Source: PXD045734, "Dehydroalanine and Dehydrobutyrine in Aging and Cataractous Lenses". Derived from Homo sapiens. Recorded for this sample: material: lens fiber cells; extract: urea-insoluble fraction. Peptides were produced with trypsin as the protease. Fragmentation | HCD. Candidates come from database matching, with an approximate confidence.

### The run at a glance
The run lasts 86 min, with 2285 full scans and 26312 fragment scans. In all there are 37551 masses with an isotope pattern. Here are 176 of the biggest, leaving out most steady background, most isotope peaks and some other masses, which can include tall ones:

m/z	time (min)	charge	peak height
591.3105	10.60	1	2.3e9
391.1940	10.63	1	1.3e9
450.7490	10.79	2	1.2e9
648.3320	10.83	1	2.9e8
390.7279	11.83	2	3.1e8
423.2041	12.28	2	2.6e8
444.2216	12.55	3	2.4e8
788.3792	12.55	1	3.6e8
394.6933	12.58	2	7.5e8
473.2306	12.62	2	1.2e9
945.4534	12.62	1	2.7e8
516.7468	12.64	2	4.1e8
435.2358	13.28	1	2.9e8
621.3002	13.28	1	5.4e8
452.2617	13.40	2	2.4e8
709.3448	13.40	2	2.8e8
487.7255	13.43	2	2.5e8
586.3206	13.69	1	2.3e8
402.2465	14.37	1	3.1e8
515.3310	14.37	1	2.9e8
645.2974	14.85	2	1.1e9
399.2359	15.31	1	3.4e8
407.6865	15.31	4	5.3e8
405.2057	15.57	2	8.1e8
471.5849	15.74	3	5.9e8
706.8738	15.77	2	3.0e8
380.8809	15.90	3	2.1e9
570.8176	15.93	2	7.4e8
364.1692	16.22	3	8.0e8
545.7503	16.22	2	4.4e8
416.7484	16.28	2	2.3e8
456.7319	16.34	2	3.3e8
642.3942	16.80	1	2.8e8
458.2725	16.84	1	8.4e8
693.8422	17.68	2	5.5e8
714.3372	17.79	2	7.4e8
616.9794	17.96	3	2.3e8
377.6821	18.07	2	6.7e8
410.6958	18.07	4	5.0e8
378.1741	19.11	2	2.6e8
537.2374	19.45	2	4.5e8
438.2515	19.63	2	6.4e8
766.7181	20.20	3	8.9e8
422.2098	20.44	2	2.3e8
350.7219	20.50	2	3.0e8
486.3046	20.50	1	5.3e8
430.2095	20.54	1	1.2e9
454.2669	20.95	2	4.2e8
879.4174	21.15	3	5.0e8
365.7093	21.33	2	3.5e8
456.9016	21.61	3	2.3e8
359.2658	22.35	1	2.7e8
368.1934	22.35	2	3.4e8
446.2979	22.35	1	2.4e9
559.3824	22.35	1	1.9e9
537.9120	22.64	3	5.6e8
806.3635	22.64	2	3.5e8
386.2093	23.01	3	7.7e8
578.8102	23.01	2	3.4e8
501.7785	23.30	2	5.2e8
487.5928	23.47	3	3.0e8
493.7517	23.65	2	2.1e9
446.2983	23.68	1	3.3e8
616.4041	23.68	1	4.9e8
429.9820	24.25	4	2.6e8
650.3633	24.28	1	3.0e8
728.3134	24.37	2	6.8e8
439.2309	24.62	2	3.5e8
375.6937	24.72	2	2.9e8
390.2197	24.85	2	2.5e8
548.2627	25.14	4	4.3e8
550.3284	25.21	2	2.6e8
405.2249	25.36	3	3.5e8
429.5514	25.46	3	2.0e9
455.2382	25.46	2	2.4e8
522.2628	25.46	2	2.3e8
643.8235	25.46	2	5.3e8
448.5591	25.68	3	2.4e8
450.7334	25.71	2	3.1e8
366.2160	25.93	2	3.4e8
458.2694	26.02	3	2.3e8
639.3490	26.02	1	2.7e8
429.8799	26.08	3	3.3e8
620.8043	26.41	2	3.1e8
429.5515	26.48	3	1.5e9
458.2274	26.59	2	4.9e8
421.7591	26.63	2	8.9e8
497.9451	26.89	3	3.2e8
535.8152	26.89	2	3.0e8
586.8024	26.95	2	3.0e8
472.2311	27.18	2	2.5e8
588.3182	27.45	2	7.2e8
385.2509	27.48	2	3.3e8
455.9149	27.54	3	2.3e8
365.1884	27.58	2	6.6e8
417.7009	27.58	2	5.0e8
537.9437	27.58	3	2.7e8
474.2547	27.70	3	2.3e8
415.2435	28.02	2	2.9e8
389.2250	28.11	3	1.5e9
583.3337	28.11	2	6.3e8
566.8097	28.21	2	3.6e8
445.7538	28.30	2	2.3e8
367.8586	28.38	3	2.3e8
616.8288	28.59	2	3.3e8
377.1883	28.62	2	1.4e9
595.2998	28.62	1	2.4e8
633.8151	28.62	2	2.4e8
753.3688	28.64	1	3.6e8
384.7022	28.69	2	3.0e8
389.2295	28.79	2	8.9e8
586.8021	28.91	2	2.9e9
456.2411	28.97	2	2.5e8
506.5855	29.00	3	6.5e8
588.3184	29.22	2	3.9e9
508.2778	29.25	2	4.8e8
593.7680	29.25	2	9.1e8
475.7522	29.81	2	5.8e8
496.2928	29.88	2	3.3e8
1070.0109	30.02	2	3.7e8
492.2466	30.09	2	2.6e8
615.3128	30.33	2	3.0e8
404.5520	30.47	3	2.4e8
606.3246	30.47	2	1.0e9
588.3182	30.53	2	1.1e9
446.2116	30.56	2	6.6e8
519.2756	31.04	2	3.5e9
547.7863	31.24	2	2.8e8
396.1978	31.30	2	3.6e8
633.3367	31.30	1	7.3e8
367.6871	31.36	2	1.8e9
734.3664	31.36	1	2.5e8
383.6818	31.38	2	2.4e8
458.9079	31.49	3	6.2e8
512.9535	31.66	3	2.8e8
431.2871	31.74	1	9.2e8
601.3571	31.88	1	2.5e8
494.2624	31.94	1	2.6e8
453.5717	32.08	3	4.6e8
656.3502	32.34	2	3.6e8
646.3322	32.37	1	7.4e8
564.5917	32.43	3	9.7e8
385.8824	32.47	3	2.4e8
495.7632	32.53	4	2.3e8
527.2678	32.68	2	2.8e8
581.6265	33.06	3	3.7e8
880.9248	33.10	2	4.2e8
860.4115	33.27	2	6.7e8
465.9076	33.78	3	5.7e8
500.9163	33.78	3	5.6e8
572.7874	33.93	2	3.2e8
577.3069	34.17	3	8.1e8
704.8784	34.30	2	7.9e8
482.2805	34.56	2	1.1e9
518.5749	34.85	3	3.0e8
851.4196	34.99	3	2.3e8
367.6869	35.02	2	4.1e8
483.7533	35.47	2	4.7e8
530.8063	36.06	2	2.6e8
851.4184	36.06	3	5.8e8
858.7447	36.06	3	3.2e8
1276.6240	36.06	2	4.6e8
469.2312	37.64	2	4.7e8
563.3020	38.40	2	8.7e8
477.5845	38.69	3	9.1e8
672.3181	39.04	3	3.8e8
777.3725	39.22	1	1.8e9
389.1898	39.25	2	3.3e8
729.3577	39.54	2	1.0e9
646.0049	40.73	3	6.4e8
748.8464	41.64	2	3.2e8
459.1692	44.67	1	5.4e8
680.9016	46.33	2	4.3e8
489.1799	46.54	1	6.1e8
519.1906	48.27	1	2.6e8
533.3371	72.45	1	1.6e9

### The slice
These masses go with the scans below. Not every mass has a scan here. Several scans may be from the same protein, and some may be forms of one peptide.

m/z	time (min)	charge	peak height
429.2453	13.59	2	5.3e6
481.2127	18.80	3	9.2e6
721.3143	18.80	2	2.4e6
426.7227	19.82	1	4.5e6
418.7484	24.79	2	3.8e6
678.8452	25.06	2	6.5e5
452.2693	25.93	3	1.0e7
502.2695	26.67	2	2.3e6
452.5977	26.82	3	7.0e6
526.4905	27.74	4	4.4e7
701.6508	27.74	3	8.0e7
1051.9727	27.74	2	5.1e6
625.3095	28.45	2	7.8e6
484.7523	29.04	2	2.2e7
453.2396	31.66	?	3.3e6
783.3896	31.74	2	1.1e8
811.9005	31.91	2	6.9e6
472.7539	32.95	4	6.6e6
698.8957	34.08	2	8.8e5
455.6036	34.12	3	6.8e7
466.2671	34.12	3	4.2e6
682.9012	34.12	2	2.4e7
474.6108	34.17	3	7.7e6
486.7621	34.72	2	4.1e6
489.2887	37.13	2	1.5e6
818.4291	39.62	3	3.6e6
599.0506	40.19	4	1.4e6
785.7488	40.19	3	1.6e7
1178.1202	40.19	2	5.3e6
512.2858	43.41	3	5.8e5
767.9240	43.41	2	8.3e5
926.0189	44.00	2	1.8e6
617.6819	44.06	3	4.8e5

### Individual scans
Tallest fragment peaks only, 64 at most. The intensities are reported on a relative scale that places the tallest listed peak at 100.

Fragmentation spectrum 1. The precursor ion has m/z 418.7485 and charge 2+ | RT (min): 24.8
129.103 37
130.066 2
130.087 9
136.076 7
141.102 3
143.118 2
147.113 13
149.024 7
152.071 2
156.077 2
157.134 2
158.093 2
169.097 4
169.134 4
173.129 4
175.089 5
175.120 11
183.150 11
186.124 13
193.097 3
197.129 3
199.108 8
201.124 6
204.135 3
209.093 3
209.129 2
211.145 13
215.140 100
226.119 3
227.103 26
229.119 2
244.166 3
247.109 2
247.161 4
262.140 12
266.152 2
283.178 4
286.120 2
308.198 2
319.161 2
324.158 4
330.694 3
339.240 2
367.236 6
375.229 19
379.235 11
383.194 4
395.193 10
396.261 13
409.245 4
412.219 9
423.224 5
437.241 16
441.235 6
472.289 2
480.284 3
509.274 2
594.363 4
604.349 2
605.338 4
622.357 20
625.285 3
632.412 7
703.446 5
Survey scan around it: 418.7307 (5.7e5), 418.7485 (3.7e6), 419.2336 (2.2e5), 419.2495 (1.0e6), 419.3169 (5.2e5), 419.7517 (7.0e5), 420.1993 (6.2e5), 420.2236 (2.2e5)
Matched peaks:
y2 +PV: 215.14
y4 +PE: 441.24
b2 +GK: 186.12
b3 +P: 283.18
b4 +L: 396.26
b5²⁺ +P: 247.16
b6 +E: 622.36
y2-H2O: 197.13
y4-H2O: 423.22
b2-NH3: 169.10
b3-NH3: 266.15
b4-NH3: 379.24
b6-H2O: 604.35
a6: 594.36
int. PLP: 308.20
int. PEP: 324.16
int. KPL: 339.24
int. PLPE: 437.24
ID: GKPLPEPV [95%]
From: Cell adhesion molecule 2 (CADM2, Q8N3J6)

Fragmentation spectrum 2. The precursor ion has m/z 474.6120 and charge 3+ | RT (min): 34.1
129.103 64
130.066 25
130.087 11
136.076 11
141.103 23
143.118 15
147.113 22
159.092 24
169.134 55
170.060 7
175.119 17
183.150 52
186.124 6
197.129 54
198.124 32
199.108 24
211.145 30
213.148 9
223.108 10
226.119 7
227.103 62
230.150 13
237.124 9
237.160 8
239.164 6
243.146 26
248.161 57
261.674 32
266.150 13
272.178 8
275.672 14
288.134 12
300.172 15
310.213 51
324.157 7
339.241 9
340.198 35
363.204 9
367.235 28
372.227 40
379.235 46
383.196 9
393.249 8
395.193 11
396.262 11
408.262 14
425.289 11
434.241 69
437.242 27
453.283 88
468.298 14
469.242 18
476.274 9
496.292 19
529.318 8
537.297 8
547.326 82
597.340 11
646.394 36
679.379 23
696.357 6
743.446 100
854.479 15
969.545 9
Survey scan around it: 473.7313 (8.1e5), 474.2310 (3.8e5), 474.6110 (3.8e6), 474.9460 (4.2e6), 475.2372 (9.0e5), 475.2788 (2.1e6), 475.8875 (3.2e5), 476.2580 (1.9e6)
Matched peaks:
y1 +K: 147.11
y2 +T: 248.16
y3 +W: 434.24
y4 +L: 547.33
y5 +V: 646.39
y6 +P: 743.45
y6²⁺: 372.23
y8 +PE: 969.55
b2 +(cam)-GK: 243.15
b3 +P: 340.20
b4 +L: 453.28
b5²⁺ +P: 275.67
b6 +E: 679.38
y1-H2O: 129.10
y1-NH3: 130.09
y2-H2O: 230.15
y4-H2O: 529.32
y7-H2O: 854.48
y8-H2O²⁺: 476.27
b2-NH3: 226.12
a4: 425.29
int. PV-CO: 169.13
int. PL-CO: 183.15
int. PV: 197.13
int. PE-CO: 199.11
int. PL: 211.15
int. PE: 227.10
int. LW-CO: 272.18
int. WT: 288.13
int. LW: 300.17
int. PVL: 310.21
int. PEP: 324.16
int. KPL: 339.24
int. PLPE: 437.24
int. PVLW: 496.29
int. PVLWT: 597.34
imm(W): 159.09
ID: (cam)-GKPLPEPVLWTK [70%]
From: Cell adhesion molecule 2 (CADM2, Q8N3J6), if the peptide is right

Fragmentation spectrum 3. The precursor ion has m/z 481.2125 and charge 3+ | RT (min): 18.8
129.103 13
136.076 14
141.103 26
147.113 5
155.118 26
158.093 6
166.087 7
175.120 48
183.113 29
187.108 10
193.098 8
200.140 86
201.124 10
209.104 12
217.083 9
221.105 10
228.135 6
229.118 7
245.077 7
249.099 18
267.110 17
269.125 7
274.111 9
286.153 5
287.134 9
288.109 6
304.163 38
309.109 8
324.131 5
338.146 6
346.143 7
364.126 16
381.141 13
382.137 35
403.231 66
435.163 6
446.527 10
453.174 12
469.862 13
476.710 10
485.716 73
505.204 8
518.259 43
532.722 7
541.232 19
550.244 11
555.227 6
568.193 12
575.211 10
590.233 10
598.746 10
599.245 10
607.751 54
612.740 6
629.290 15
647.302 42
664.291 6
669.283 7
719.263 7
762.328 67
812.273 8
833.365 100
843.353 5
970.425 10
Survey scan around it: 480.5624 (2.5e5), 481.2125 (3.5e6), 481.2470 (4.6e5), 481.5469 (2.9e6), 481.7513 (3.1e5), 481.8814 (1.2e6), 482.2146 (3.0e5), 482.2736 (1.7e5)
Matched peaks:
y1 +R: 175.12
y2 +E: 304.16
y3 +V: 403.23
y4 +D: 518.26
y5 +E: 647.30
y6 +N(deam): 762.33
y7 +A: 833.37
y8 +H: 970.43
y8²⁺: 485.72
y10²⁺ +DE: 607.75
y11²⁺ +I: 664.29
b2 +NI: 228.14
y1-NH3: 158.09
y2-H2O: 286.15
y2-NH3: 287.13
y5-H2O: 629.29
y8-H2O²⁺: 476.71
y9-H2O²⁺: 541.23
y10-H2O²⁺: 598.75
a2: 200.14
int. ID-CO: 201.12
int. HA: 209.10
int. DE-CO: 217.08
int. ID: 229.12
int. DE: 245.08
int. EH-H2O: 249.10
int. EH: 267.11
int. HAN(deam): 324.13
int. EHA: 338.15
int. DEH-H2O: 364.13
int. DEH: 382.14
int. DEHA: 453.17
y10-H2O²⁺ isotope: 599.25
ID: NIDEHAN(deam)EDVER [99%]
From: Ras-related protein Rab-10 (RAB10, P61026)

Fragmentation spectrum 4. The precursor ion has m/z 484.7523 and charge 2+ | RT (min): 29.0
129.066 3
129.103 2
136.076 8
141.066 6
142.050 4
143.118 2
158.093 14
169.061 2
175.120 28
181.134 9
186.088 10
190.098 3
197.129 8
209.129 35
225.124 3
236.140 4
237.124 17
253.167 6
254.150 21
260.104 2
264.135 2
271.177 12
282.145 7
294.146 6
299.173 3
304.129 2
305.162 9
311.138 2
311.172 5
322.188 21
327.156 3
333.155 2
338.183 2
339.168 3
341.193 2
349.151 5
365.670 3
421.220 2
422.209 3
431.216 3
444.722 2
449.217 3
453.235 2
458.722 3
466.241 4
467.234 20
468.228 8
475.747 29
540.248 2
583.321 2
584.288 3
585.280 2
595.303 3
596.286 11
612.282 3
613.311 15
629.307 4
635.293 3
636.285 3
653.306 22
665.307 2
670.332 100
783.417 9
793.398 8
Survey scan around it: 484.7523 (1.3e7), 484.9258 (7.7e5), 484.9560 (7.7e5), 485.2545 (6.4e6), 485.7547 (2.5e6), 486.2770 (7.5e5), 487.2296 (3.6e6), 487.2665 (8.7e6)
Matched peaks:
y1 +R: 175.12
y2 +F: 322.19
y4 +QY: 613.31
y5 +G: 670.33
y6 +L: 783.42
b1 +(cam)-Q: 186.09
b2 +L: 299.17
y2-NH3: 305.16
y3-NH3: 468.23
y4-H2O: 595.30
y4-NH3: 596.29
y5-NH3: 653.31
y5-NH3²⁺: 327.16
b2-NH3: 282.15
b3-H2O: 338.18
b3-NH3: 339.17
b4-H2O: 466.24
b5-H2O: 629.31
a1: 158.09
a2: 271.18
p-H2O²⁺: 475.75
int. YF: 311.14
int. GQY: 349.15
imm(Y): 136.08
ID: (cam)-QLGQYFR [85%]
From: Carbonic anhydrase 14 (CA14, Q9ULX7)

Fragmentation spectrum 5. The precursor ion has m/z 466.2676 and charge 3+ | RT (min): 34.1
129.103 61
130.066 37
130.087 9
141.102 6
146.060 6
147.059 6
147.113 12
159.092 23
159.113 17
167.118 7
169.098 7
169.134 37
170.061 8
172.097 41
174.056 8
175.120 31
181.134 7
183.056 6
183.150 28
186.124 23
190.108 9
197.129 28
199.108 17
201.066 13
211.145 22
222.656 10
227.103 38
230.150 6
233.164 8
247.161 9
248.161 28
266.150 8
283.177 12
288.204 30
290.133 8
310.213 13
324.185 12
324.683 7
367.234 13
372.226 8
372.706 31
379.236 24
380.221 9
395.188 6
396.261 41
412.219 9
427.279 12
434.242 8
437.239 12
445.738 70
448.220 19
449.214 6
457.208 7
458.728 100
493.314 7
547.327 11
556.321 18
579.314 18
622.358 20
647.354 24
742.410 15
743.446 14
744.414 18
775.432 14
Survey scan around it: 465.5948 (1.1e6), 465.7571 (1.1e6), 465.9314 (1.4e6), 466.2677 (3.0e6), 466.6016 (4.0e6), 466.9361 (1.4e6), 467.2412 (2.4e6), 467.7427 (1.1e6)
Against scan 1, this peptide measures about 560.30 Da heavier. Recurring here: scan 1's b2, b3, b4, b5²⁺ and b6. Shifted by that mass: that scan's y2 to 775.43 (y6 here).
Matched peaks:
y1 +K: 147.11
y2 +T: 248.16
y4 +LW(diox): 579.31
y6 +PV: 775.43
b2 +GK: 186.12
b3 +P: 283.18
b4 +L: 396.26
b5 +P: 493.31
b5²⁺: 247.16
b6 +E: 622.36
y1-H2O: 129.10
y1-NH3: 130.09
y2-H2O: 230.15
y3-H2O: 448.22
b2-NH3: 169.10
b3-NH3: 266.15
b4-NH3: 379.24
int. PVL: 310.21
int. PLPE: 437.24
imm(W): 159.09
ID: GKPLPEPVLW(diox)TK [85%]
From: Cell adhesion molecule 2 (CADM2, Q8N3J6)

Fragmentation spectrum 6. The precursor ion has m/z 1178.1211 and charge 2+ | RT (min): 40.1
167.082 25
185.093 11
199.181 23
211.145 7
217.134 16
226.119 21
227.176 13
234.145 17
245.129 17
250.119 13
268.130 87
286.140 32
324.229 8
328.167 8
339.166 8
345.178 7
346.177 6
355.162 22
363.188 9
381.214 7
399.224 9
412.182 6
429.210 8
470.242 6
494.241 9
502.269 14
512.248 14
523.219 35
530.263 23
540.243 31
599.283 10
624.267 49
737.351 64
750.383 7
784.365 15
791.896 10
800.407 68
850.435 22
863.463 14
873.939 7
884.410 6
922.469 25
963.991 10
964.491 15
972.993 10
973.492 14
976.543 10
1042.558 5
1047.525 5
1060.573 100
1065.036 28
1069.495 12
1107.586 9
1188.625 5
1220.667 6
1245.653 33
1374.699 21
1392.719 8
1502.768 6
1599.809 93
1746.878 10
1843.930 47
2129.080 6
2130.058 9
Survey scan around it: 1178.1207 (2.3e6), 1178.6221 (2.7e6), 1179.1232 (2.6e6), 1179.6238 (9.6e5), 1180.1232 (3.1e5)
Matched peaks:
y2 +SK: 234.15
y3 +E: 363.19
y4 +C(cam): 523.22
y5 +T: 624.27
y6 +L: 737.35
y7 +I: 850.44
y9 +PL: 1060.57
y10 +Q: 1188.63
y11 +G: 1245.65
y12 +E: 1374.70
y13 +Q: 1502.77
y14 +P: 1599.81
y14²⁺: 800.41
y15 +F: 1746.88
y15²⁺: 873.94
y16 +P: 1843.93
y16²⁺: 922.47
y17²⁺ +T: 972.99
y19 +PS: 2129.08
y19²⁺: 1065.04
b2 +II: 227.18
b3 +P: 324.23
b13: 1392.72
y3-H2O: 345.18
y9-H2O: 1042.56
y14-NH3²⁺: 791.90
y17-H2O²⁺: 963.99
a2: 199.18
int. PS-H2O: 167.08
int. PS: 185.09
int. IP: 211.15
int. PF-CO: 217.13
int. PQ: 226.12
int. PF: 245.13
int. PST-H2O: 268.13
int. PST: 286.14
int. TPF-H2O: 328.17
int. TPF: 346.18
int. PQE: 355.16
int. IPST: 399.22
int. PQEG: 412.18
int. PFPQ: 470.24
int. PSTPF: 530.26
int. PQEGQ: 540.24
int. PFPQE: 599.28
y17-H2O²⁺ isotope: 964.49
y17²⁺ isotope: 973.49
ID: IIPSTPFPQEGQPLILTC(cam)ESK [99%]
From: Cell adhesion molecule 2 (CADM2, Q8N3J6)

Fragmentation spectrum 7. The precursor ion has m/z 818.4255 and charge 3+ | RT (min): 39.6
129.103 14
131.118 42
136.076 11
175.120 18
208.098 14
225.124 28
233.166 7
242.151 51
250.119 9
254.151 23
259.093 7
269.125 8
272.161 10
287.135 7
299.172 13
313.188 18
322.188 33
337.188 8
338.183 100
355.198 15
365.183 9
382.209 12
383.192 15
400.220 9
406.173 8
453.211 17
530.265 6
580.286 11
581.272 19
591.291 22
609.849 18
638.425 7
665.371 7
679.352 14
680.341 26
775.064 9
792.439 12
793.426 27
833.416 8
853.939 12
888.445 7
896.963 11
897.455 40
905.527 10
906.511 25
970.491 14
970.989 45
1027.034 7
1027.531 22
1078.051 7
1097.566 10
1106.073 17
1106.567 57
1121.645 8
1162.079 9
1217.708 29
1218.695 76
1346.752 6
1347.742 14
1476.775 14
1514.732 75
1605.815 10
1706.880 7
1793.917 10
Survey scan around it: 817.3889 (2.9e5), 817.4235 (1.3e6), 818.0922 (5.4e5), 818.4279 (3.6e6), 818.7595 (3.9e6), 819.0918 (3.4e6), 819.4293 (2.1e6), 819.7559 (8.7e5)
Matched peaks:
y1 +R: 175.12
y2 +Y: 338.18
y3 +N(deam): 453.21
y4 +Q: 581.27
y5 +V: 680.34
y6 +L: 793.43
y7 +L: 906.51
y9 +SK: 1121.65
y10 +P: 1218.70
y10²⁺: 609.85
y11 +E: 1347.74
y12 +E: 1476.78
y13 +E: 1605.82
y14 +T: 1706.88
y14²⁺: 853.94
y15 +S: 1793.92
y15²⁺: 897.46
y16²⁺ +F: 970.99
y17²⁺ +L: 1027.53
y18²⁺ +T: 1078.05
y19²⁺ +G: 1106.57
b2 +LQ: 242.15
b3 +G: 299.17
b4 +T: 400.22
y11-H2O²⁺: 665.37
y15-H2O²⁺: 888.45
y19-H2O²⁺: 1097.57
y20-NH3²⁺: 1162.08
b2-NH3: 225.12
b4-H2O: 382.21
b4-NH3: 383.19
int. GTL-H2O: 254.15
int. EE: 259.09
int. QGT-H2O: 269.13
int. GTL: 272.16
int. QGT: 287.14
int. PSK: 313.19
int. PSKLLV: 638.43
imm(Y): 136.08
ID: LQGTLFSTEEEPSKLLVQN(deam)YR [99%]
From: Carbonic anhydrase 14 (CA14, Q9ULX7)

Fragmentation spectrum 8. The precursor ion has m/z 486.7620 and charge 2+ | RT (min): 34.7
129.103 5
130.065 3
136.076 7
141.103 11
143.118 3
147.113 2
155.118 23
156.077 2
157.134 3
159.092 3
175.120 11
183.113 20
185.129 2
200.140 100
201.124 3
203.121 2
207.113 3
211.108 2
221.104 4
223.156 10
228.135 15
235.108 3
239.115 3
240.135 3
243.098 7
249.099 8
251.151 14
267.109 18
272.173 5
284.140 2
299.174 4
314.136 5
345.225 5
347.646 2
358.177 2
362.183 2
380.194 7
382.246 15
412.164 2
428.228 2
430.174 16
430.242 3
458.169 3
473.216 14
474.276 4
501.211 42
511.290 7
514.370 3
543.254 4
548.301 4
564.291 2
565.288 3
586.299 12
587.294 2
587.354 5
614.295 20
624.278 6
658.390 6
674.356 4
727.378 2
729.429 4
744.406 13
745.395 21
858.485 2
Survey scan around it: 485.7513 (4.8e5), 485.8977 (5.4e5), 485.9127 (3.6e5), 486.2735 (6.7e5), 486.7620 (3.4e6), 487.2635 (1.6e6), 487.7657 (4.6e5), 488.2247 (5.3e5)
Matched peaks:
y3 +HIL: 382.25
y4 +E: 511.29
y5 +Y: 674.36
y6 +A: 745.40
y7 +I: 858.49
b2 +NI: 228.14
b3 +A: 299.17
y6-H2O: 727.38
b2-NH3: 211.11
a2: 200.14
int. EHI-H2O: 362.18
int. EHI: 380.19
int. YEH-H2O: 412.16
int. YEH: 430.17
int. AYEH: 501.21
imm(Y): 136.08
ID: NIAYEHIL [99%]
From: Carbonic anhydrase 14 (CA14, Q9ULX7)

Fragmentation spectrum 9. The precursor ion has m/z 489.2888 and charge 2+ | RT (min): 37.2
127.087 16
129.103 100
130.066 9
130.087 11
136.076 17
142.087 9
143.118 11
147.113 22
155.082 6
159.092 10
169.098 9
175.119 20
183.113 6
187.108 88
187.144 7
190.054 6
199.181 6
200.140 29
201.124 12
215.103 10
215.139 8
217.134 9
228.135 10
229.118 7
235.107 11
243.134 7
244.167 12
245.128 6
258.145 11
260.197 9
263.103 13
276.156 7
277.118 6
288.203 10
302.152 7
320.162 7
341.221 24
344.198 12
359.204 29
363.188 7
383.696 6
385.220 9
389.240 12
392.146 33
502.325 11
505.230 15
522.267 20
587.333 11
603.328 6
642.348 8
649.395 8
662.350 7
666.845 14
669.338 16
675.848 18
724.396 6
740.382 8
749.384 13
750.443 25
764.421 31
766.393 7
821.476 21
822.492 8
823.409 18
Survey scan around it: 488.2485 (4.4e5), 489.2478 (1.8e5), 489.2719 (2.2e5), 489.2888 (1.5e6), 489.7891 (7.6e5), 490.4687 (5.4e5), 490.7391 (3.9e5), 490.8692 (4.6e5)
Matched peaks:
y1 +K: 147.11
y2 +E: 276.16
y3 +L: 389.24
y4 +L: 502.33
y6 +FT: 750.44
y7 +A: 821.48
b2 +(cam)-VA: 228.14
y1-NH3: 130.09
y2-H2O: 258.15
a1: 129.10
a2: 200.14
int. AFT-H2O: 302.15
int. AFT: 320.16
ID: (cam)-VAFTLLEK [85%]
From: Synaptobrevin homolog YKT6 (YKT6, O15498)

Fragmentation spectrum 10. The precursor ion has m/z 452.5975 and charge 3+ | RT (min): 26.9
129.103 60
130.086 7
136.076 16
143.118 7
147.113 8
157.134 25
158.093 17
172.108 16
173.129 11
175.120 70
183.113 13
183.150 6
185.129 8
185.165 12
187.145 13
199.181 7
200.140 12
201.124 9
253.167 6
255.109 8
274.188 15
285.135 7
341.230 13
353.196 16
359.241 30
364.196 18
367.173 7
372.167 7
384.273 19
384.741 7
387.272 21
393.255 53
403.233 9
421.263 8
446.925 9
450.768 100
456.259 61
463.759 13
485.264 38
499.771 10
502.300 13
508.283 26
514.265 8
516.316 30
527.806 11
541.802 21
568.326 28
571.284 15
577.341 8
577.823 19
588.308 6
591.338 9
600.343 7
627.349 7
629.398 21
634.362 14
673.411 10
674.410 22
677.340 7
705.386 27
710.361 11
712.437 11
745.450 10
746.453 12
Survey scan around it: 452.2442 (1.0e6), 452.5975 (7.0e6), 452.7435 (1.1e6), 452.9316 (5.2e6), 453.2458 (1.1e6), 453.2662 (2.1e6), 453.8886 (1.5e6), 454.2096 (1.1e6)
Matched peaks:
y1 +R: 175.12
y2 +V: 274.19
y3 +L: 387.27
y4 +E: 516.32
y5 +I: 629.40
y6²⁺ +R: 393.26
y7²⁺ +N(deam): 450.77
y8²⁺ +D: 508.28
b2 +AL: 185.13
b3 +R: 341.23
b4 +D: 456.26
b5 +N(deam): 571.28
b6²⁺ +R: 364.20
b8²⁺ +IE: 485.26
b9²⁺ +L: 541.80
b10²⁺ +V: 591.34
y1-NH3: 158.09
y6-NH3²⁺: 384.74
y8-NH3²⁺: 499.77
y9-NH3²⁺: 577.82
y10-NH3²⁺: 634.36
b6-NH3: 710.36
a2: 157.13
p-NH3³⁺: 446.93
int. N(deam)RIE: 514.27
ID: ALRDN(deam)RIELVR [99%]
From: Cell adhesion molecule 2 (CADM2, Q8N3J6)

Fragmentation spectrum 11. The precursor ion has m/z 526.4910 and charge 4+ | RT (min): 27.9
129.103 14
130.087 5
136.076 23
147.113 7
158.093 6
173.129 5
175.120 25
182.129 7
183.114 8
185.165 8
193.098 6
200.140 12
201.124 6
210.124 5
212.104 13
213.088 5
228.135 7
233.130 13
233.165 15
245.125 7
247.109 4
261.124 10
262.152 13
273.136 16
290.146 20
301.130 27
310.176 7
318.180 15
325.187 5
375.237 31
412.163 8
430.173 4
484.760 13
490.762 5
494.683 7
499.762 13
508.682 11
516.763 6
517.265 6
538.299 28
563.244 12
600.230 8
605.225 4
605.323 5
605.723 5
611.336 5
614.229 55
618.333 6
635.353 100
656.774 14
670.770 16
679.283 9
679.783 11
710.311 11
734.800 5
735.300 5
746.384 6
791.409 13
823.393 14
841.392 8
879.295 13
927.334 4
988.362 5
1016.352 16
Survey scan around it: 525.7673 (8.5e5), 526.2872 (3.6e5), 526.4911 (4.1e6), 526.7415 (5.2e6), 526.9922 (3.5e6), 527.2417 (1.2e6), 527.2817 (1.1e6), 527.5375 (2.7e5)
Matched peaks:
y1 +R: 175.12
y2 +S: 262.15
y3 +L: 375.24
y4 +Y: 538.30
y5 +P: 635.35
y5²⁺: 318.18
b2 +HY: 301.13
b3 +E: 430.17
b7: 879.30
b8 +H: 1016.35
b8²⁺: 508.68
b10²⁺ +PN: 614.23
b11²⁺ +L: 670.77
b12²⁺ +Q: 734.80
y1-NH3: 158.09
y2-NH3: 245.13
y6-NH3: 746.38
b3-H2O: 412.16
b10-H2O²⁺: 605.23
a2: 273.14
a8: 988.36
int. LS-CO: 173.13
int. LS-H2O: 183.11
int. NL-CO: 200.14
int. LS: 201.12
int. PN: 212.10
int. NL: 228.14
int. PY-CO: 233.13
int. PY: 261.12
int. PNL: 325.19
imm(Y): 136.08
b10-H2O²⁺ isotope: 605.72
b12²⁺ isotope: 735.30
ID: HYEC(cam)SSDHPNLQPYLSR [99%]
From: Gamma-crystallin D (CRYGD, P07320)

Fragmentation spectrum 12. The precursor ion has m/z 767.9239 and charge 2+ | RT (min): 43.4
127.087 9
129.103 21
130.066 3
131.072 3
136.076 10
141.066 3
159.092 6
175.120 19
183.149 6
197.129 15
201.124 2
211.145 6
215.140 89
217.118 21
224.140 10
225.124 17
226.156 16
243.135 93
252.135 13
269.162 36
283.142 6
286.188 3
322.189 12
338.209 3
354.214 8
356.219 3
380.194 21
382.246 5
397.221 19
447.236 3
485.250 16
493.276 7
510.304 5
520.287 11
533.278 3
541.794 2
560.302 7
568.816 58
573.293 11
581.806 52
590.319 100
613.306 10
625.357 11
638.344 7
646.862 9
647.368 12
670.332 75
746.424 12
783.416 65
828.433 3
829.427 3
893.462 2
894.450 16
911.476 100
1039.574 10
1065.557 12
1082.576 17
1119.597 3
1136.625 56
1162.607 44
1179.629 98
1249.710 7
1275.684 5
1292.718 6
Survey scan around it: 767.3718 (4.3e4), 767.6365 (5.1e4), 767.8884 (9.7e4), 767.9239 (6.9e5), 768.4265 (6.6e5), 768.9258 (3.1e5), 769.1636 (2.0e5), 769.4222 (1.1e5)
Compared with scan 4, this peptide measures about 566.34 Da heavier. The peaks in common include that scan's y1, y2, y4, y5 and y6.
Matched peaks:
y1 +R: 175.12
y2 +F: 322.19
y3 +Y: 485.25
y4 +Q: 613.31
y5 +G: 670.33
y6 +L: 783.42
y7 +Q: 911.48
y8 +K(carb): 1082.58
y8²⁺: 541.79
y9 +P: 1179.63
y9²⁺: 590.32
y10 +L: 1292.72
y10²⁺: 646.86
b2 +EL: 243.14
b3 +L: 356.22
y7-NH3: 894.45
y8-NH3: 1065.56
y8-NH3²⁺: 533.28
y9-NH3: 1162.61
y9-NH3²⁺: 581.81
y10-NH3: 1275.68
y10-NH3²⁺: 638.34
b2-H2O: 225.12
b3-H2O: 338.21
a2: 215.14
int. LP-CO: 183.15
int. LP: 211.15
int. PK(carb): 269.16
int. LPK(carb): 382.25
int. PK(carb)Q: 397.22
int. LPK(carb)Q: 510.30
imm(Y): 136.08
y10²⁺ isotope: 647.37
ID: ELLPK(carb)QLGQYFR [90%]
From: Carbonic anhydrase 14 (CA14, Q9ULX7)

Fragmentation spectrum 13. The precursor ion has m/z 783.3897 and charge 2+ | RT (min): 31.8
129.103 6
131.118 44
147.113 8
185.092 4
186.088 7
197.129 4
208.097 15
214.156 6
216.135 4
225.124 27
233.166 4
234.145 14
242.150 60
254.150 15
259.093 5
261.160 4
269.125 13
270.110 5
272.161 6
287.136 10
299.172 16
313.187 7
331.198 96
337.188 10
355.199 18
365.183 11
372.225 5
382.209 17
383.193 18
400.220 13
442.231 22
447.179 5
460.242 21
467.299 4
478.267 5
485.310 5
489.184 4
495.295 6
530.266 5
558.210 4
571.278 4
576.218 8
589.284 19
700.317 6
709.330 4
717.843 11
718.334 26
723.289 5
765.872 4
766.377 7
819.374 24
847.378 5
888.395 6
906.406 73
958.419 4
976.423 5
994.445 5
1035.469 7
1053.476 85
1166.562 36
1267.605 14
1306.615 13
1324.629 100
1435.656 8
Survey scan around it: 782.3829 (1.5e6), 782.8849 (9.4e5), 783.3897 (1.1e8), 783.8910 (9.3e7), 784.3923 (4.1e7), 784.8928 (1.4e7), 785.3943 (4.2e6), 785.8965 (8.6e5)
Relative to scan 7, this peptide measures about 887.49 Da lighter. Recurring here: that scan's b2, b3 and b4. Shifted by that mass: that scan's y10 to 331.20 (y3 here), y11 to 460.24 (y4 here), y12 to 589.28 (y5 here), y14 to 819.37 (y7 here), y15 to 906.41 (y8 here).
Matched peaks:
y1 +K: 147.11
y2 +S: 234.15
y3 +P: 331.20
y4 +E: 460.24
y5 +E: 589.28
y7 +TE: 819.37
y8 +S: 906.41
y9 +F: 1053.48
y10 +L: 1166.56
y11 +T: 1267.61
y12 +G: 1324.63
b2 +LQ: 242.15
b3 +G: 299.17
b4 +T: 400.22
y1-H2O: 129.10
y2-H2O: 216.14
y3-H2O: 313.19
y4-H2O: 442.23
y5-H2O: 571.28
y6-H2O: 700.32
y8-H2O: 888.40
y9-H2O: 1035.47
y12-H2O: 1306.62
y13-NH3: 1435.66
y13-H2O²⁺: 717.84
b2-NH3: 225.12
b4-H2O: 382.21
b4-NH3: 383.19
b5-H2O: 495.30
a2: 214.16
a4: 372.23
int. PS: 185.09
int. QG: 186.09
int. LF-CO: 233.17
int. GTL-H2O: 254.15
int. EE: 259.09
int. LF: 261.16
int. QGT-H2O: 269.13
int. GTL: 272.16
int. QGT: 287.14
int. TEEE: 489.18
ID: LQGTLFSTEEEPSK [99%]
From: Carbonic anhydrase 14 (CA14, Q9ULX7)

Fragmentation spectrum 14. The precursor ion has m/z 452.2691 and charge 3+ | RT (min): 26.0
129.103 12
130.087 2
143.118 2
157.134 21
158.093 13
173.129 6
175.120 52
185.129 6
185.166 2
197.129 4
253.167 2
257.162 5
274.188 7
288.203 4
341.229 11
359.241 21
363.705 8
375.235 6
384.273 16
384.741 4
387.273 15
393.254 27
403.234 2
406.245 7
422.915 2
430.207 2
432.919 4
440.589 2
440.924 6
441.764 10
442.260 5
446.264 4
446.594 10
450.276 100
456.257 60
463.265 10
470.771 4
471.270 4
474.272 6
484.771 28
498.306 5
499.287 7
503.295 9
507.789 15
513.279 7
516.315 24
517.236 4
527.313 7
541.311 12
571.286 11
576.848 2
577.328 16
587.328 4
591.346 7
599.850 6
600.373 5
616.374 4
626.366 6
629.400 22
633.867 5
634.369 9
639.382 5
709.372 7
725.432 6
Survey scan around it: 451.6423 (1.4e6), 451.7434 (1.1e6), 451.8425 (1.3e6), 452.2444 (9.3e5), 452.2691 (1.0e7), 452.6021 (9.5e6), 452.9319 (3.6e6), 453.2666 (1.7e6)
Compared with scan 10, the neutral mass is about 0.99 Da lighter. Recurring here: that scan's b3, b4, y1, y2, y3, y4, y5 and y6²⁺. Shifted by that mass, divided by the ion's charge: that scan's b6²⁺ to 363.71, b8²⁺ to 484.77, b9²⁺ to 541.31, y7²⁺ to 450.28, y8²⁺ to 507.79.
Matched peaks:
y1 +R: 175.12
y2 +V: 274.19
y3 +L: 387.27
y4 +E: 516.32
y5 +I: 629.40
y6²⁺ +R: 393.25
y7²⁺ +N: 450.28
y8²⁺ +D: 507.79
b2 +AL: 185.13
b3 +R: 341.23
b4 +D: 456.26
b6²⁺ +NR: 363.71
b8²⁺ +IE: 484.77
b9²⁺ +L: 541.31
y1-NH3: 158.09
y2-NH3: 257.16
y4-H2O: 498.31
y4-NH3: 499.29
y6-NH3²⁺: 384.74
y7-NH3²⁺: 441.76
y9-NH3²⁺: 577.33
y10-NH3²⁺: 633.87
b6-NH3: 709.37
a2: 157.13
p-H2O³⁺: 446.26
p-NH3³⁺: 446.59
int. NRIE: 513.28
ID: ALRDNRIELVR [99%]
From: Cell adhesion molecule 2 (CADM2, Q8N3J6)

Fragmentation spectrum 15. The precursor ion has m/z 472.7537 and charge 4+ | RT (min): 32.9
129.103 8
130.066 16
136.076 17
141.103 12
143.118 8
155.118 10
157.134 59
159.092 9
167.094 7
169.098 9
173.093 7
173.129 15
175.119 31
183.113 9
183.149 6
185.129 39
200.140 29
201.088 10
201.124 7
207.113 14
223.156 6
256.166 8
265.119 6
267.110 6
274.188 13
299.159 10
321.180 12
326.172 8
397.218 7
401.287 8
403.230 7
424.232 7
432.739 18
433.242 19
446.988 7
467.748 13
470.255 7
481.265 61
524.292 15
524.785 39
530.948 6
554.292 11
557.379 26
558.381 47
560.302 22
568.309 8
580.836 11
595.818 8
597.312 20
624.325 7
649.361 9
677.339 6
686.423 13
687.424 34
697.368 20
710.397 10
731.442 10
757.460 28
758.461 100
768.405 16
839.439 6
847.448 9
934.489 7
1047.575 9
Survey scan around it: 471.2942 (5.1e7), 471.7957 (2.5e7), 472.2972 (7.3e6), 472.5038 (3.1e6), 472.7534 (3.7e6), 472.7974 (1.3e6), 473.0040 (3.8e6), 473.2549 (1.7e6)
Matched peaks:
y1 +R: 175.12
y2 +V: 274.19
y3 +E: 403.23
y4 +H(cam): 597.31
y4²⁺: 299.16
y5 +L: 710.40
y6 +H: 847.45
y6²⁺: 424.23
y7 +S: 934.49
y7²⁺: 467.75
y8 +L: 1047.58
y8²⁺: 524.29
y9²⁺ +I: 580.84
y10²⁺ +H: 649.36
y10³⁺: 433.24
y13³⁺ +AYE: 554.29
a2: 200.14
imm(Y): 136.08
ID: NIAYEHILSHLH(cam)EVR [85%]
From: Carbonic anhydrase 14 (CA14, Q9ULX7)

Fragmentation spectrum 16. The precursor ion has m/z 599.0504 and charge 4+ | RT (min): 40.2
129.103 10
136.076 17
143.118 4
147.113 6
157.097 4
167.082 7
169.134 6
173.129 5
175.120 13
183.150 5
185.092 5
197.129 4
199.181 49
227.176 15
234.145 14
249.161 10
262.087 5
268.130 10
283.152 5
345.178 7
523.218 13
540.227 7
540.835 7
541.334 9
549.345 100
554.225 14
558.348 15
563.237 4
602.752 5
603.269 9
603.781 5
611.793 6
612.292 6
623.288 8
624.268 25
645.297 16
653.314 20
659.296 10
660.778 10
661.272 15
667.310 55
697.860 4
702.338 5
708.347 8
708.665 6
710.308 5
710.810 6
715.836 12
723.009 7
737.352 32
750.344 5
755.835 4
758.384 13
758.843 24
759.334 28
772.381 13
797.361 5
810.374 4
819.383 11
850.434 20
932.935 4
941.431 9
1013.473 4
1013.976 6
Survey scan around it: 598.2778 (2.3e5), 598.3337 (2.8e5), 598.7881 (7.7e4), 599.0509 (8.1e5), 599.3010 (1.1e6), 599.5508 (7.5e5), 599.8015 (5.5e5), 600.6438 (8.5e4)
Matched peaks:
y1 +K: 147.11
y2 +S: 234.15
y4 +C(cam)E: 523.22
y5 +T: 624.27
y6 +L: 737.35
y7 +I: 850.43
y14²⁺: 819.38
b2 +II: 227.18
y1-H2O: 129.10
y3-H2O: 345.18
y14-H2O²⁺: 810.37
y16-NH3²⁺: 932.94
a2: 199.18
ID: IIPSTPFPQEGQPLILTC(cam)ESK and a calcium ion in place of two protons (+37.947 Da), position not fixed by the fragments [40%]
From: Cell adhesion molecule 2 (CADM2, Q8N3J6), if the peptide is right

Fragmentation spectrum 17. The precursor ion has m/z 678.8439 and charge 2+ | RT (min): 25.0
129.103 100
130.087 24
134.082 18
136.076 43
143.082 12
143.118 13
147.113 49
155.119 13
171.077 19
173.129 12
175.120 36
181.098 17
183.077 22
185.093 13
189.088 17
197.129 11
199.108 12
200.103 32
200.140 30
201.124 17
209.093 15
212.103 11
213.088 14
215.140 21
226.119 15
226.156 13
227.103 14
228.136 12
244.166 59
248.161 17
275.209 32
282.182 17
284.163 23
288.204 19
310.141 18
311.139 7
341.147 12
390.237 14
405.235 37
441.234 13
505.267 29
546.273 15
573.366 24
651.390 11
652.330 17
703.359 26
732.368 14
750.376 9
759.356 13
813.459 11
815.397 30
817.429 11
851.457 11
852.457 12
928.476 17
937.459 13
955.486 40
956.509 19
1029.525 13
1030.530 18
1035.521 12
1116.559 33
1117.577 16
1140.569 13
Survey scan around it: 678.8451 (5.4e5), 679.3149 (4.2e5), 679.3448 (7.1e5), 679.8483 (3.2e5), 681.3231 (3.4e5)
Matched peaks:
y1 +K: 147.11
y2 +K: 275.21
y3 +D: 390.24
y4 +D: 505.27
y5 +F: 652.33
y6 +Y: 815.40
y7 +L: 928.48
y8 +T: 1029.53
b2 +AQ: 200.10
y1-H2O: 129.10
y1-NH3: 130.09
y9-NH3: 1140.57
b2-NH3: 183.08
b3-NH3: 311.14
imm(Y): 136.08
ID: AQQTLYFDDKK [99%]
From: Cell adhesion molecule 2 (CADM2, Q8N3J6)

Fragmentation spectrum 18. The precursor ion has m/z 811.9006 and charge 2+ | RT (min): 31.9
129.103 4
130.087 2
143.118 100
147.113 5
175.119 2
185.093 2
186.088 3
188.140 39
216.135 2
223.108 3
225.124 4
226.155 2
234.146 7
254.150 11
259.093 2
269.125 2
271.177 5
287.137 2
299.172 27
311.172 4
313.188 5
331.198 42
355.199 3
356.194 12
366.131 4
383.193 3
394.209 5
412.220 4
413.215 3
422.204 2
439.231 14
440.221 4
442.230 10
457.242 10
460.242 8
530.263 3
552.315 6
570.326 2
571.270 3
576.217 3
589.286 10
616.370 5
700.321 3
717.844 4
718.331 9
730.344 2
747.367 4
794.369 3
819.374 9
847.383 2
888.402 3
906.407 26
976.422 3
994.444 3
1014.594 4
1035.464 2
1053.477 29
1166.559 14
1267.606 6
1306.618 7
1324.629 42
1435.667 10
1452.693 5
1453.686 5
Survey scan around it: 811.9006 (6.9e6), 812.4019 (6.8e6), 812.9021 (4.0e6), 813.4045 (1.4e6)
Against scan 13, this peptide measures about 57.02 Da heavier. Shared peaks include scan 13's y4, y5, y7, y8, y9, y10, y11 and y12. Moved by the same mass: scan 13's b2 to 299.17, b3 to 356.19, b4 to 457.24.
Matched peaks:
y1 +K: 147.11
y2 +S: 234.15
y3 +P: 331.20
y4 +E: 460.24
y5 +E: 589.29
y6 +E: 718.33
y7 +T: 819.37
y8 +S: 906.41
y9 +F: 1053.48
y10 +L: 1166.56
y11 +T: 1267.61
y12 +G: 1324.63
y13 +Q: 1452.69
b2 +(cam)-LQ: 299.17
b3 +G: 356.19
b4 +T: 457.24
b5 +L: 570.33
y1-H2O: 129.10
y1-NH3: 130.09
y2-H2O: 216.14
y3-H2O: 313.19
y4-H2O: 442.23
y5-H2O: 571.27
y6-H2O: 700.32
y8-H2O: 888.40
y9-H2O: 1035.46
y12-H2O: 1306.62
y13-NH3: 1435.67
y13-H2O²⁺: 717.84
b4-H2O: 439.23
b5-H2O: 552.32
a1: 143.12
a2: 271.18
int. PS: 185.09
int. QG: 186.09
int. EE: 259.09
int. QGT-H2O: 269.13
int. QGT: 287.14
y13 isotope: 1453.69
ID: (cam)-LQGTLFSTEEEPSK [85%]
From: Carbonic anhydrase 14 (CA14, Q9ULX7)

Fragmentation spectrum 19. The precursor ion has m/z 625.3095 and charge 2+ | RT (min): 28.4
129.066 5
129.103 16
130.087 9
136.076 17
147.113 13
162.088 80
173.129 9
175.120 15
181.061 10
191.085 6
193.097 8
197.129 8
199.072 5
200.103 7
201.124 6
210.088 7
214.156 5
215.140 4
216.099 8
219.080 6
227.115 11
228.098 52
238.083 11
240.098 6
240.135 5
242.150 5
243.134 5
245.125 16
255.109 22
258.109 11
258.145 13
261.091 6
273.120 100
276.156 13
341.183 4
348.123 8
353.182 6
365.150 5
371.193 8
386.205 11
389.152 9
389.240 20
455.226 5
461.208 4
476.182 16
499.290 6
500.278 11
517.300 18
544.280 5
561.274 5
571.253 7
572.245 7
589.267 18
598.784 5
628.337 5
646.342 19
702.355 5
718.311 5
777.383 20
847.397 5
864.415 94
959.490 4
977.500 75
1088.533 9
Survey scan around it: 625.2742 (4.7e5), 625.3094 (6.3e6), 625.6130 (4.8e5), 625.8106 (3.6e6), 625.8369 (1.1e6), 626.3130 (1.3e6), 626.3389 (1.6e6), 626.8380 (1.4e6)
Matched peaks:
y1 +K: 147.11
y2 +E: 276.16
y3 +L: 389.24
y4 +Q: 517.30
y5 +E: 646.34
y6 +M: 777.38
y7 +S: 864.42
y8 +I: 977.50
b2 +(cam)-SQ: 273.12
b3 +I: 386.21
y1-H2O: 129.10
y1-NH3: 130.09
y2-H2O: 258.15
y4-H2O: 499.29
y5-H2O: 628.34
y8-H2O: 959.49
y9-NH3: 1088.53
y9-H2O²⁺: 544.28
b2-H2O: 255.11
b4-H2O: 455.23
a2: 245.13
int. IS-CO: 173.13
int. SM-CO: 191.09
int. IS: 201.12
int. QI-CO: 214.16
int. LE-CO: 215.14
int. SM: 219.08
int. EQ-H2O: 240.10
int. QI: 242.15
int. LE: 243.13
int. EQ: 258.11
int. ME: 261.09
int. SME: 348.12
int. EQL-H2O: 353.18
int. EQL: 371.19
int. MEQ: 389.15
int. ISME: 461.21
int. SMEQ: 476.18
ID: (cam)-SQISMEQLEK [75%]
From: Carbonic anhydrase 14 (CA14, Q9ULX7), if the peptide is right

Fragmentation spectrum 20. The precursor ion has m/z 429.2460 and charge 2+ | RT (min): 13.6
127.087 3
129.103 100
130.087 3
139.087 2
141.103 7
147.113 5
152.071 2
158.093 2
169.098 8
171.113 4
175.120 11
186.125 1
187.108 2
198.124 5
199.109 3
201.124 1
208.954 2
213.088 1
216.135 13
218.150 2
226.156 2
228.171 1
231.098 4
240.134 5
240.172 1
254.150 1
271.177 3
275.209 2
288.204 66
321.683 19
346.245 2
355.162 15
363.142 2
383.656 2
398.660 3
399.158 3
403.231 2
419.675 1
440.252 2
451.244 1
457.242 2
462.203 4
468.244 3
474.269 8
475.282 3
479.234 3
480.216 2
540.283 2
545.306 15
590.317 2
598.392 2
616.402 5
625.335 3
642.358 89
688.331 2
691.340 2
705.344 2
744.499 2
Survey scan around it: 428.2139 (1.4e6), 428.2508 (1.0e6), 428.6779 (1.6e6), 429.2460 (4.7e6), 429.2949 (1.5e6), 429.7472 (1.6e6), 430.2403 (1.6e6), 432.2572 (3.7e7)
Matched peaks:
y1 +R: 175.12
y2 +I: 288.20
y3 +D: 403.23
y4 +A: 474.27
y5 +A: 545.31
y6 +P: 642.36
y6²⁺: 321.68
b2 +SK: 216.14
y1-NH3: 158.09
y2-NH3: 271.18
y4-NH3: 457.24
y6-NH3: 625.34
b2-H2O: 198.12
b2-NH3: 199.11
int. PA-CO: 141.10
int. PA: 169.10
int. KP: 226.16
int. PAA: 240.13
int. PAAD: 355.16
int. PAADI: 468.24
ID: SKPAADIR [99%]
From: Cell adhesion molecule 2 (CADM2, Q8N3J6)

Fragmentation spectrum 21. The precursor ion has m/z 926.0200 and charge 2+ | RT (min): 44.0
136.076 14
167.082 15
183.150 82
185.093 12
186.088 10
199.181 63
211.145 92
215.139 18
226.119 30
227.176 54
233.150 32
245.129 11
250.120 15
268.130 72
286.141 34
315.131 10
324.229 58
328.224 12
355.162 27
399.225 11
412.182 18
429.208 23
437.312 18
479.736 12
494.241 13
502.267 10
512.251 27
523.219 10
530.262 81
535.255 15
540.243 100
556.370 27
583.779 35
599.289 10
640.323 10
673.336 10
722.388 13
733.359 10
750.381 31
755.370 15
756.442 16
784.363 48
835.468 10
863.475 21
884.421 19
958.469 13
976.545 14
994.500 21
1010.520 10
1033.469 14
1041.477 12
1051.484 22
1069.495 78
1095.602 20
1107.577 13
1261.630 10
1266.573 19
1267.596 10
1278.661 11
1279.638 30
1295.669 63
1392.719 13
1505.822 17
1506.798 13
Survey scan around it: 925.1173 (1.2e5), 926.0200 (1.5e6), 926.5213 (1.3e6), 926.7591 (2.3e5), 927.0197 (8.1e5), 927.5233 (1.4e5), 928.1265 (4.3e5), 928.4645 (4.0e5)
Compared with scan 6, this peptide measures about 504.20 Da lighter. Recurring here: that scan's b2, b3 and b13. Shifted by that mass: that scan's y6 to 233.15 (y2 here), y9 to 556.37 (y5 here), y14 to 1095.60 (y10 here).
Matched peaks:
y2 +LT: 233.15
y5 +PLI: 556.37
y10: 1095.60
b2 +II: 227.18
b3 +P: 324.23
b12: 1295.67
b13 +P: 1392.72
y2-H2O: 215.14
y3-H2O: 328.22
b8-H2O: 835.47
a2: 199.18
int. PST-H2O: 268.13
int. PST: 286.14
int. QEG: 315.13
int. PQE: 355.16
int. IPST: 399.23
int. PQEG: 412.18
int. PLIL: 437.31
int. PSTPF: 530.26
int. PQEGQ: 540.24
ID: IIPSTPFPQEGQPLILT [90%]
From: Cell adhesion molecule 2 (CADM2, Q8N3J6)

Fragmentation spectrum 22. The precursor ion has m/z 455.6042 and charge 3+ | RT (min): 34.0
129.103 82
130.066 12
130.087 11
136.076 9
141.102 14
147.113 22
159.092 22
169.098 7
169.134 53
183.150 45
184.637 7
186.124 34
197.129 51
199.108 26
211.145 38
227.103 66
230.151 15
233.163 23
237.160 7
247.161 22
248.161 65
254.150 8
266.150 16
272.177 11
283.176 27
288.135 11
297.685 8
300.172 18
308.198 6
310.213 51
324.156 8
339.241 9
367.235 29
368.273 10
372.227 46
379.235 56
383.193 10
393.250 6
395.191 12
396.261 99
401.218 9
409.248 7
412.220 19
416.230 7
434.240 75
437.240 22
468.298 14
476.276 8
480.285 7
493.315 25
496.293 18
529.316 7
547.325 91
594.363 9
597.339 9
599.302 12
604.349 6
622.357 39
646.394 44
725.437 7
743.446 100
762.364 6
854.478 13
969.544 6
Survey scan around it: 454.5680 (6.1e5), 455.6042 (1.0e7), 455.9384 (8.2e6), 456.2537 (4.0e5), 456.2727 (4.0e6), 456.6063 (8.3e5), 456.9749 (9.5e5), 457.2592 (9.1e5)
Against scan 5, this peptide measures about 31.99 Da lighter. Shared peaks include that scan's b2, b3, b4, b5, b5²⁺, b6, y1 and y2. Moved by the same mass: that scan's y4 to 547.33, y6 to 743.45.
Matched peaks:
y1 +K: 147.11
y2 +T: 248.16
y3 +W: 434.24
y4 +L: 547.33
y5 +V: 646.39
y6 +P: 743.45
y6²⁺: 372.23
y8 +PE: 969.54
b2 +GK: 186.12
b3 +P: 283.18
b4 +L: 396.26
b5 +P: 493.32
b5²⁺: 247.16
b6 +E: 622.36
y1-H2O: 129.10
y1-NH3: 130.09
y2-H2O: 230.15
y3-H2O: 416.23
y4-H2O: 529.32
y6-H2O: 725.44
y7-H2O: 854.48
b2-NH3: 169.10
b3-NH3: 266.15
b4-NH3: 379.24
b6-H2O: 604.35
a6: 594.36
int. PV-CO: 169.13
int. PL-CO: 183.15
int. PV: 197.13
int. PE-CO: 199.11
int. PL: 211.15
int. PE: 227.10
int. LW-CO: 272.18
int. WT: 288.14
int. LW: 300.17
int. PLP: 308.20
int. PVL: 310.21
int. PEP: 324.16
int. KPL: 339.24
int. LWT: 401.22
int. PLPE: 437.24
int. PVLW: 496.29
int. PVLWT: 597.34
imm(W): 159.09
ID: GKPLPEPVLWTK [99%]
From: Cell adhesion molecule 2 (CADM2, Q8N3J6)

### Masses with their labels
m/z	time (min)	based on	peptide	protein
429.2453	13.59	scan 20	SKPAADIR	CADM2
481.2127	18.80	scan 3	NIDEHAN(deam)EDVER	RAB10
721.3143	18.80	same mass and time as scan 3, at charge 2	NIDEHAN(deam)EDVER	RAB10
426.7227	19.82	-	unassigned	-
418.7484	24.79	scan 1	GKPLPEPV	CADM2
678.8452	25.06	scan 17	AQQTLYFDDKK	CADM2
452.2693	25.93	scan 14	ALRDNRIELVR	CADM2
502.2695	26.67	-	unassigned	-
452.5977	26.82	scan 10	ALRDN(deam)RIELVR	CADM2
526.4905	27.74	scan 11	HYEC(cam)SSDHPNLQPYLSR	CRYGD
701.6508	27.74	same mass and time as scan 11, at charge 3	HYEC(cam)SSDHPNLQPYLSR	CRYGD
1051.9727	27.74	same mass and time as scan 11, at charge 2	HYEC(cam)SSDHPNLQPYLSR	CRYGD
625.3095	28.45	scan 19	(cam)-SQISMEQLEK (uncertain)	CA14, if the peptide is right
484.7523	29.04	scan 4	(cam)-QLGQYFR	CA14
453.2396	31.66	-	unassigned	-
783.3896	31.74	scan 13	LQGTLFSTEEEPSK	CA14
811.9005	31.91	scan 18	(cam)-LQGTLFSTEEEPSK	CA14
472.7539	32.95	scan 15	NIAYEHILSHLH(cam)EVR	CA14
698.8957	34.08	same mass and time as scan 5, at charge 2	GKPLPEPVLW(diox)TK	CADM2
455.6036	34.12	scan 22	GKPLPEPVLWTK	CADM2
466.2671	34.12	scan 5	GKPLPEPVLW(diox)TK	CADM2
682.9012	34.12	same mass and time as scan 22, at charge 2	GKPLPEPVLWTK	CADM2
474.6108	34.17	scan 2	(cam)-GKPLPEPVLWTK (uncertain)	CADM2, if the peptide is right
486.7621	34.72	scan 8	NIAYEHIL	CA14
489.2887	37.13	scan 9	(cam)-VAFTLLEK	YKT6
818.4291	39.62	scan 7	LQGTLFSTEEEPSKLLVQN(deam)YR	CA14
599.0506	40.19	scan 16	IIPSTPFPQEGQPLILTC(cam)ESK + a calcium ion in place of two protons (+37.947 Da) (site open) (only a guess)	CADM2, if the peptide is right
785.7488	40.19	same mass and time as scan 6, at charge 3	IIPSTPFPQEGQPLILTC(cam)ESK	CADM2
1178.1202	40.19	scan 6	IIPSTPFPQEGQPLILTC(cam)ESK	CADM2
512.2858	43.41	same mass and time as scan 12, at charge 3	ELLPK(carb)QLGQYFR	CA14
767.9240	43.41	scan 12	ELLPK(carb)QLGQYFR	CA14
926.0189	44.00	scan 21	IIPSTPFPQEGQPLILT	CADM2
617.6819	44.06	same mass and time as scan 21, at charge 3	IIPSTPFPQEGQPLILT	CADM2

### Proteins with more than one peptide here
- Scans 1, 5, 6, 10, 14, 17, 20, 21 and 22: 7 peptides of Cell adhesion molecule 2 (CADM2, Q8N3J6). These scans cover residues 60-81, 151-158 and 231-263 of its 435 residues. Scans 2 and 16 may belong here too.
- Scans 4, 7, 8, 12, 13, 15 and 18: 6 peptides of Carbonic anhydrase 14 (CA14, Q9ULX7). These scans cover residues 171-185, 200-211 and 244-264 of its 337 residues. Scan 19 may belong here too.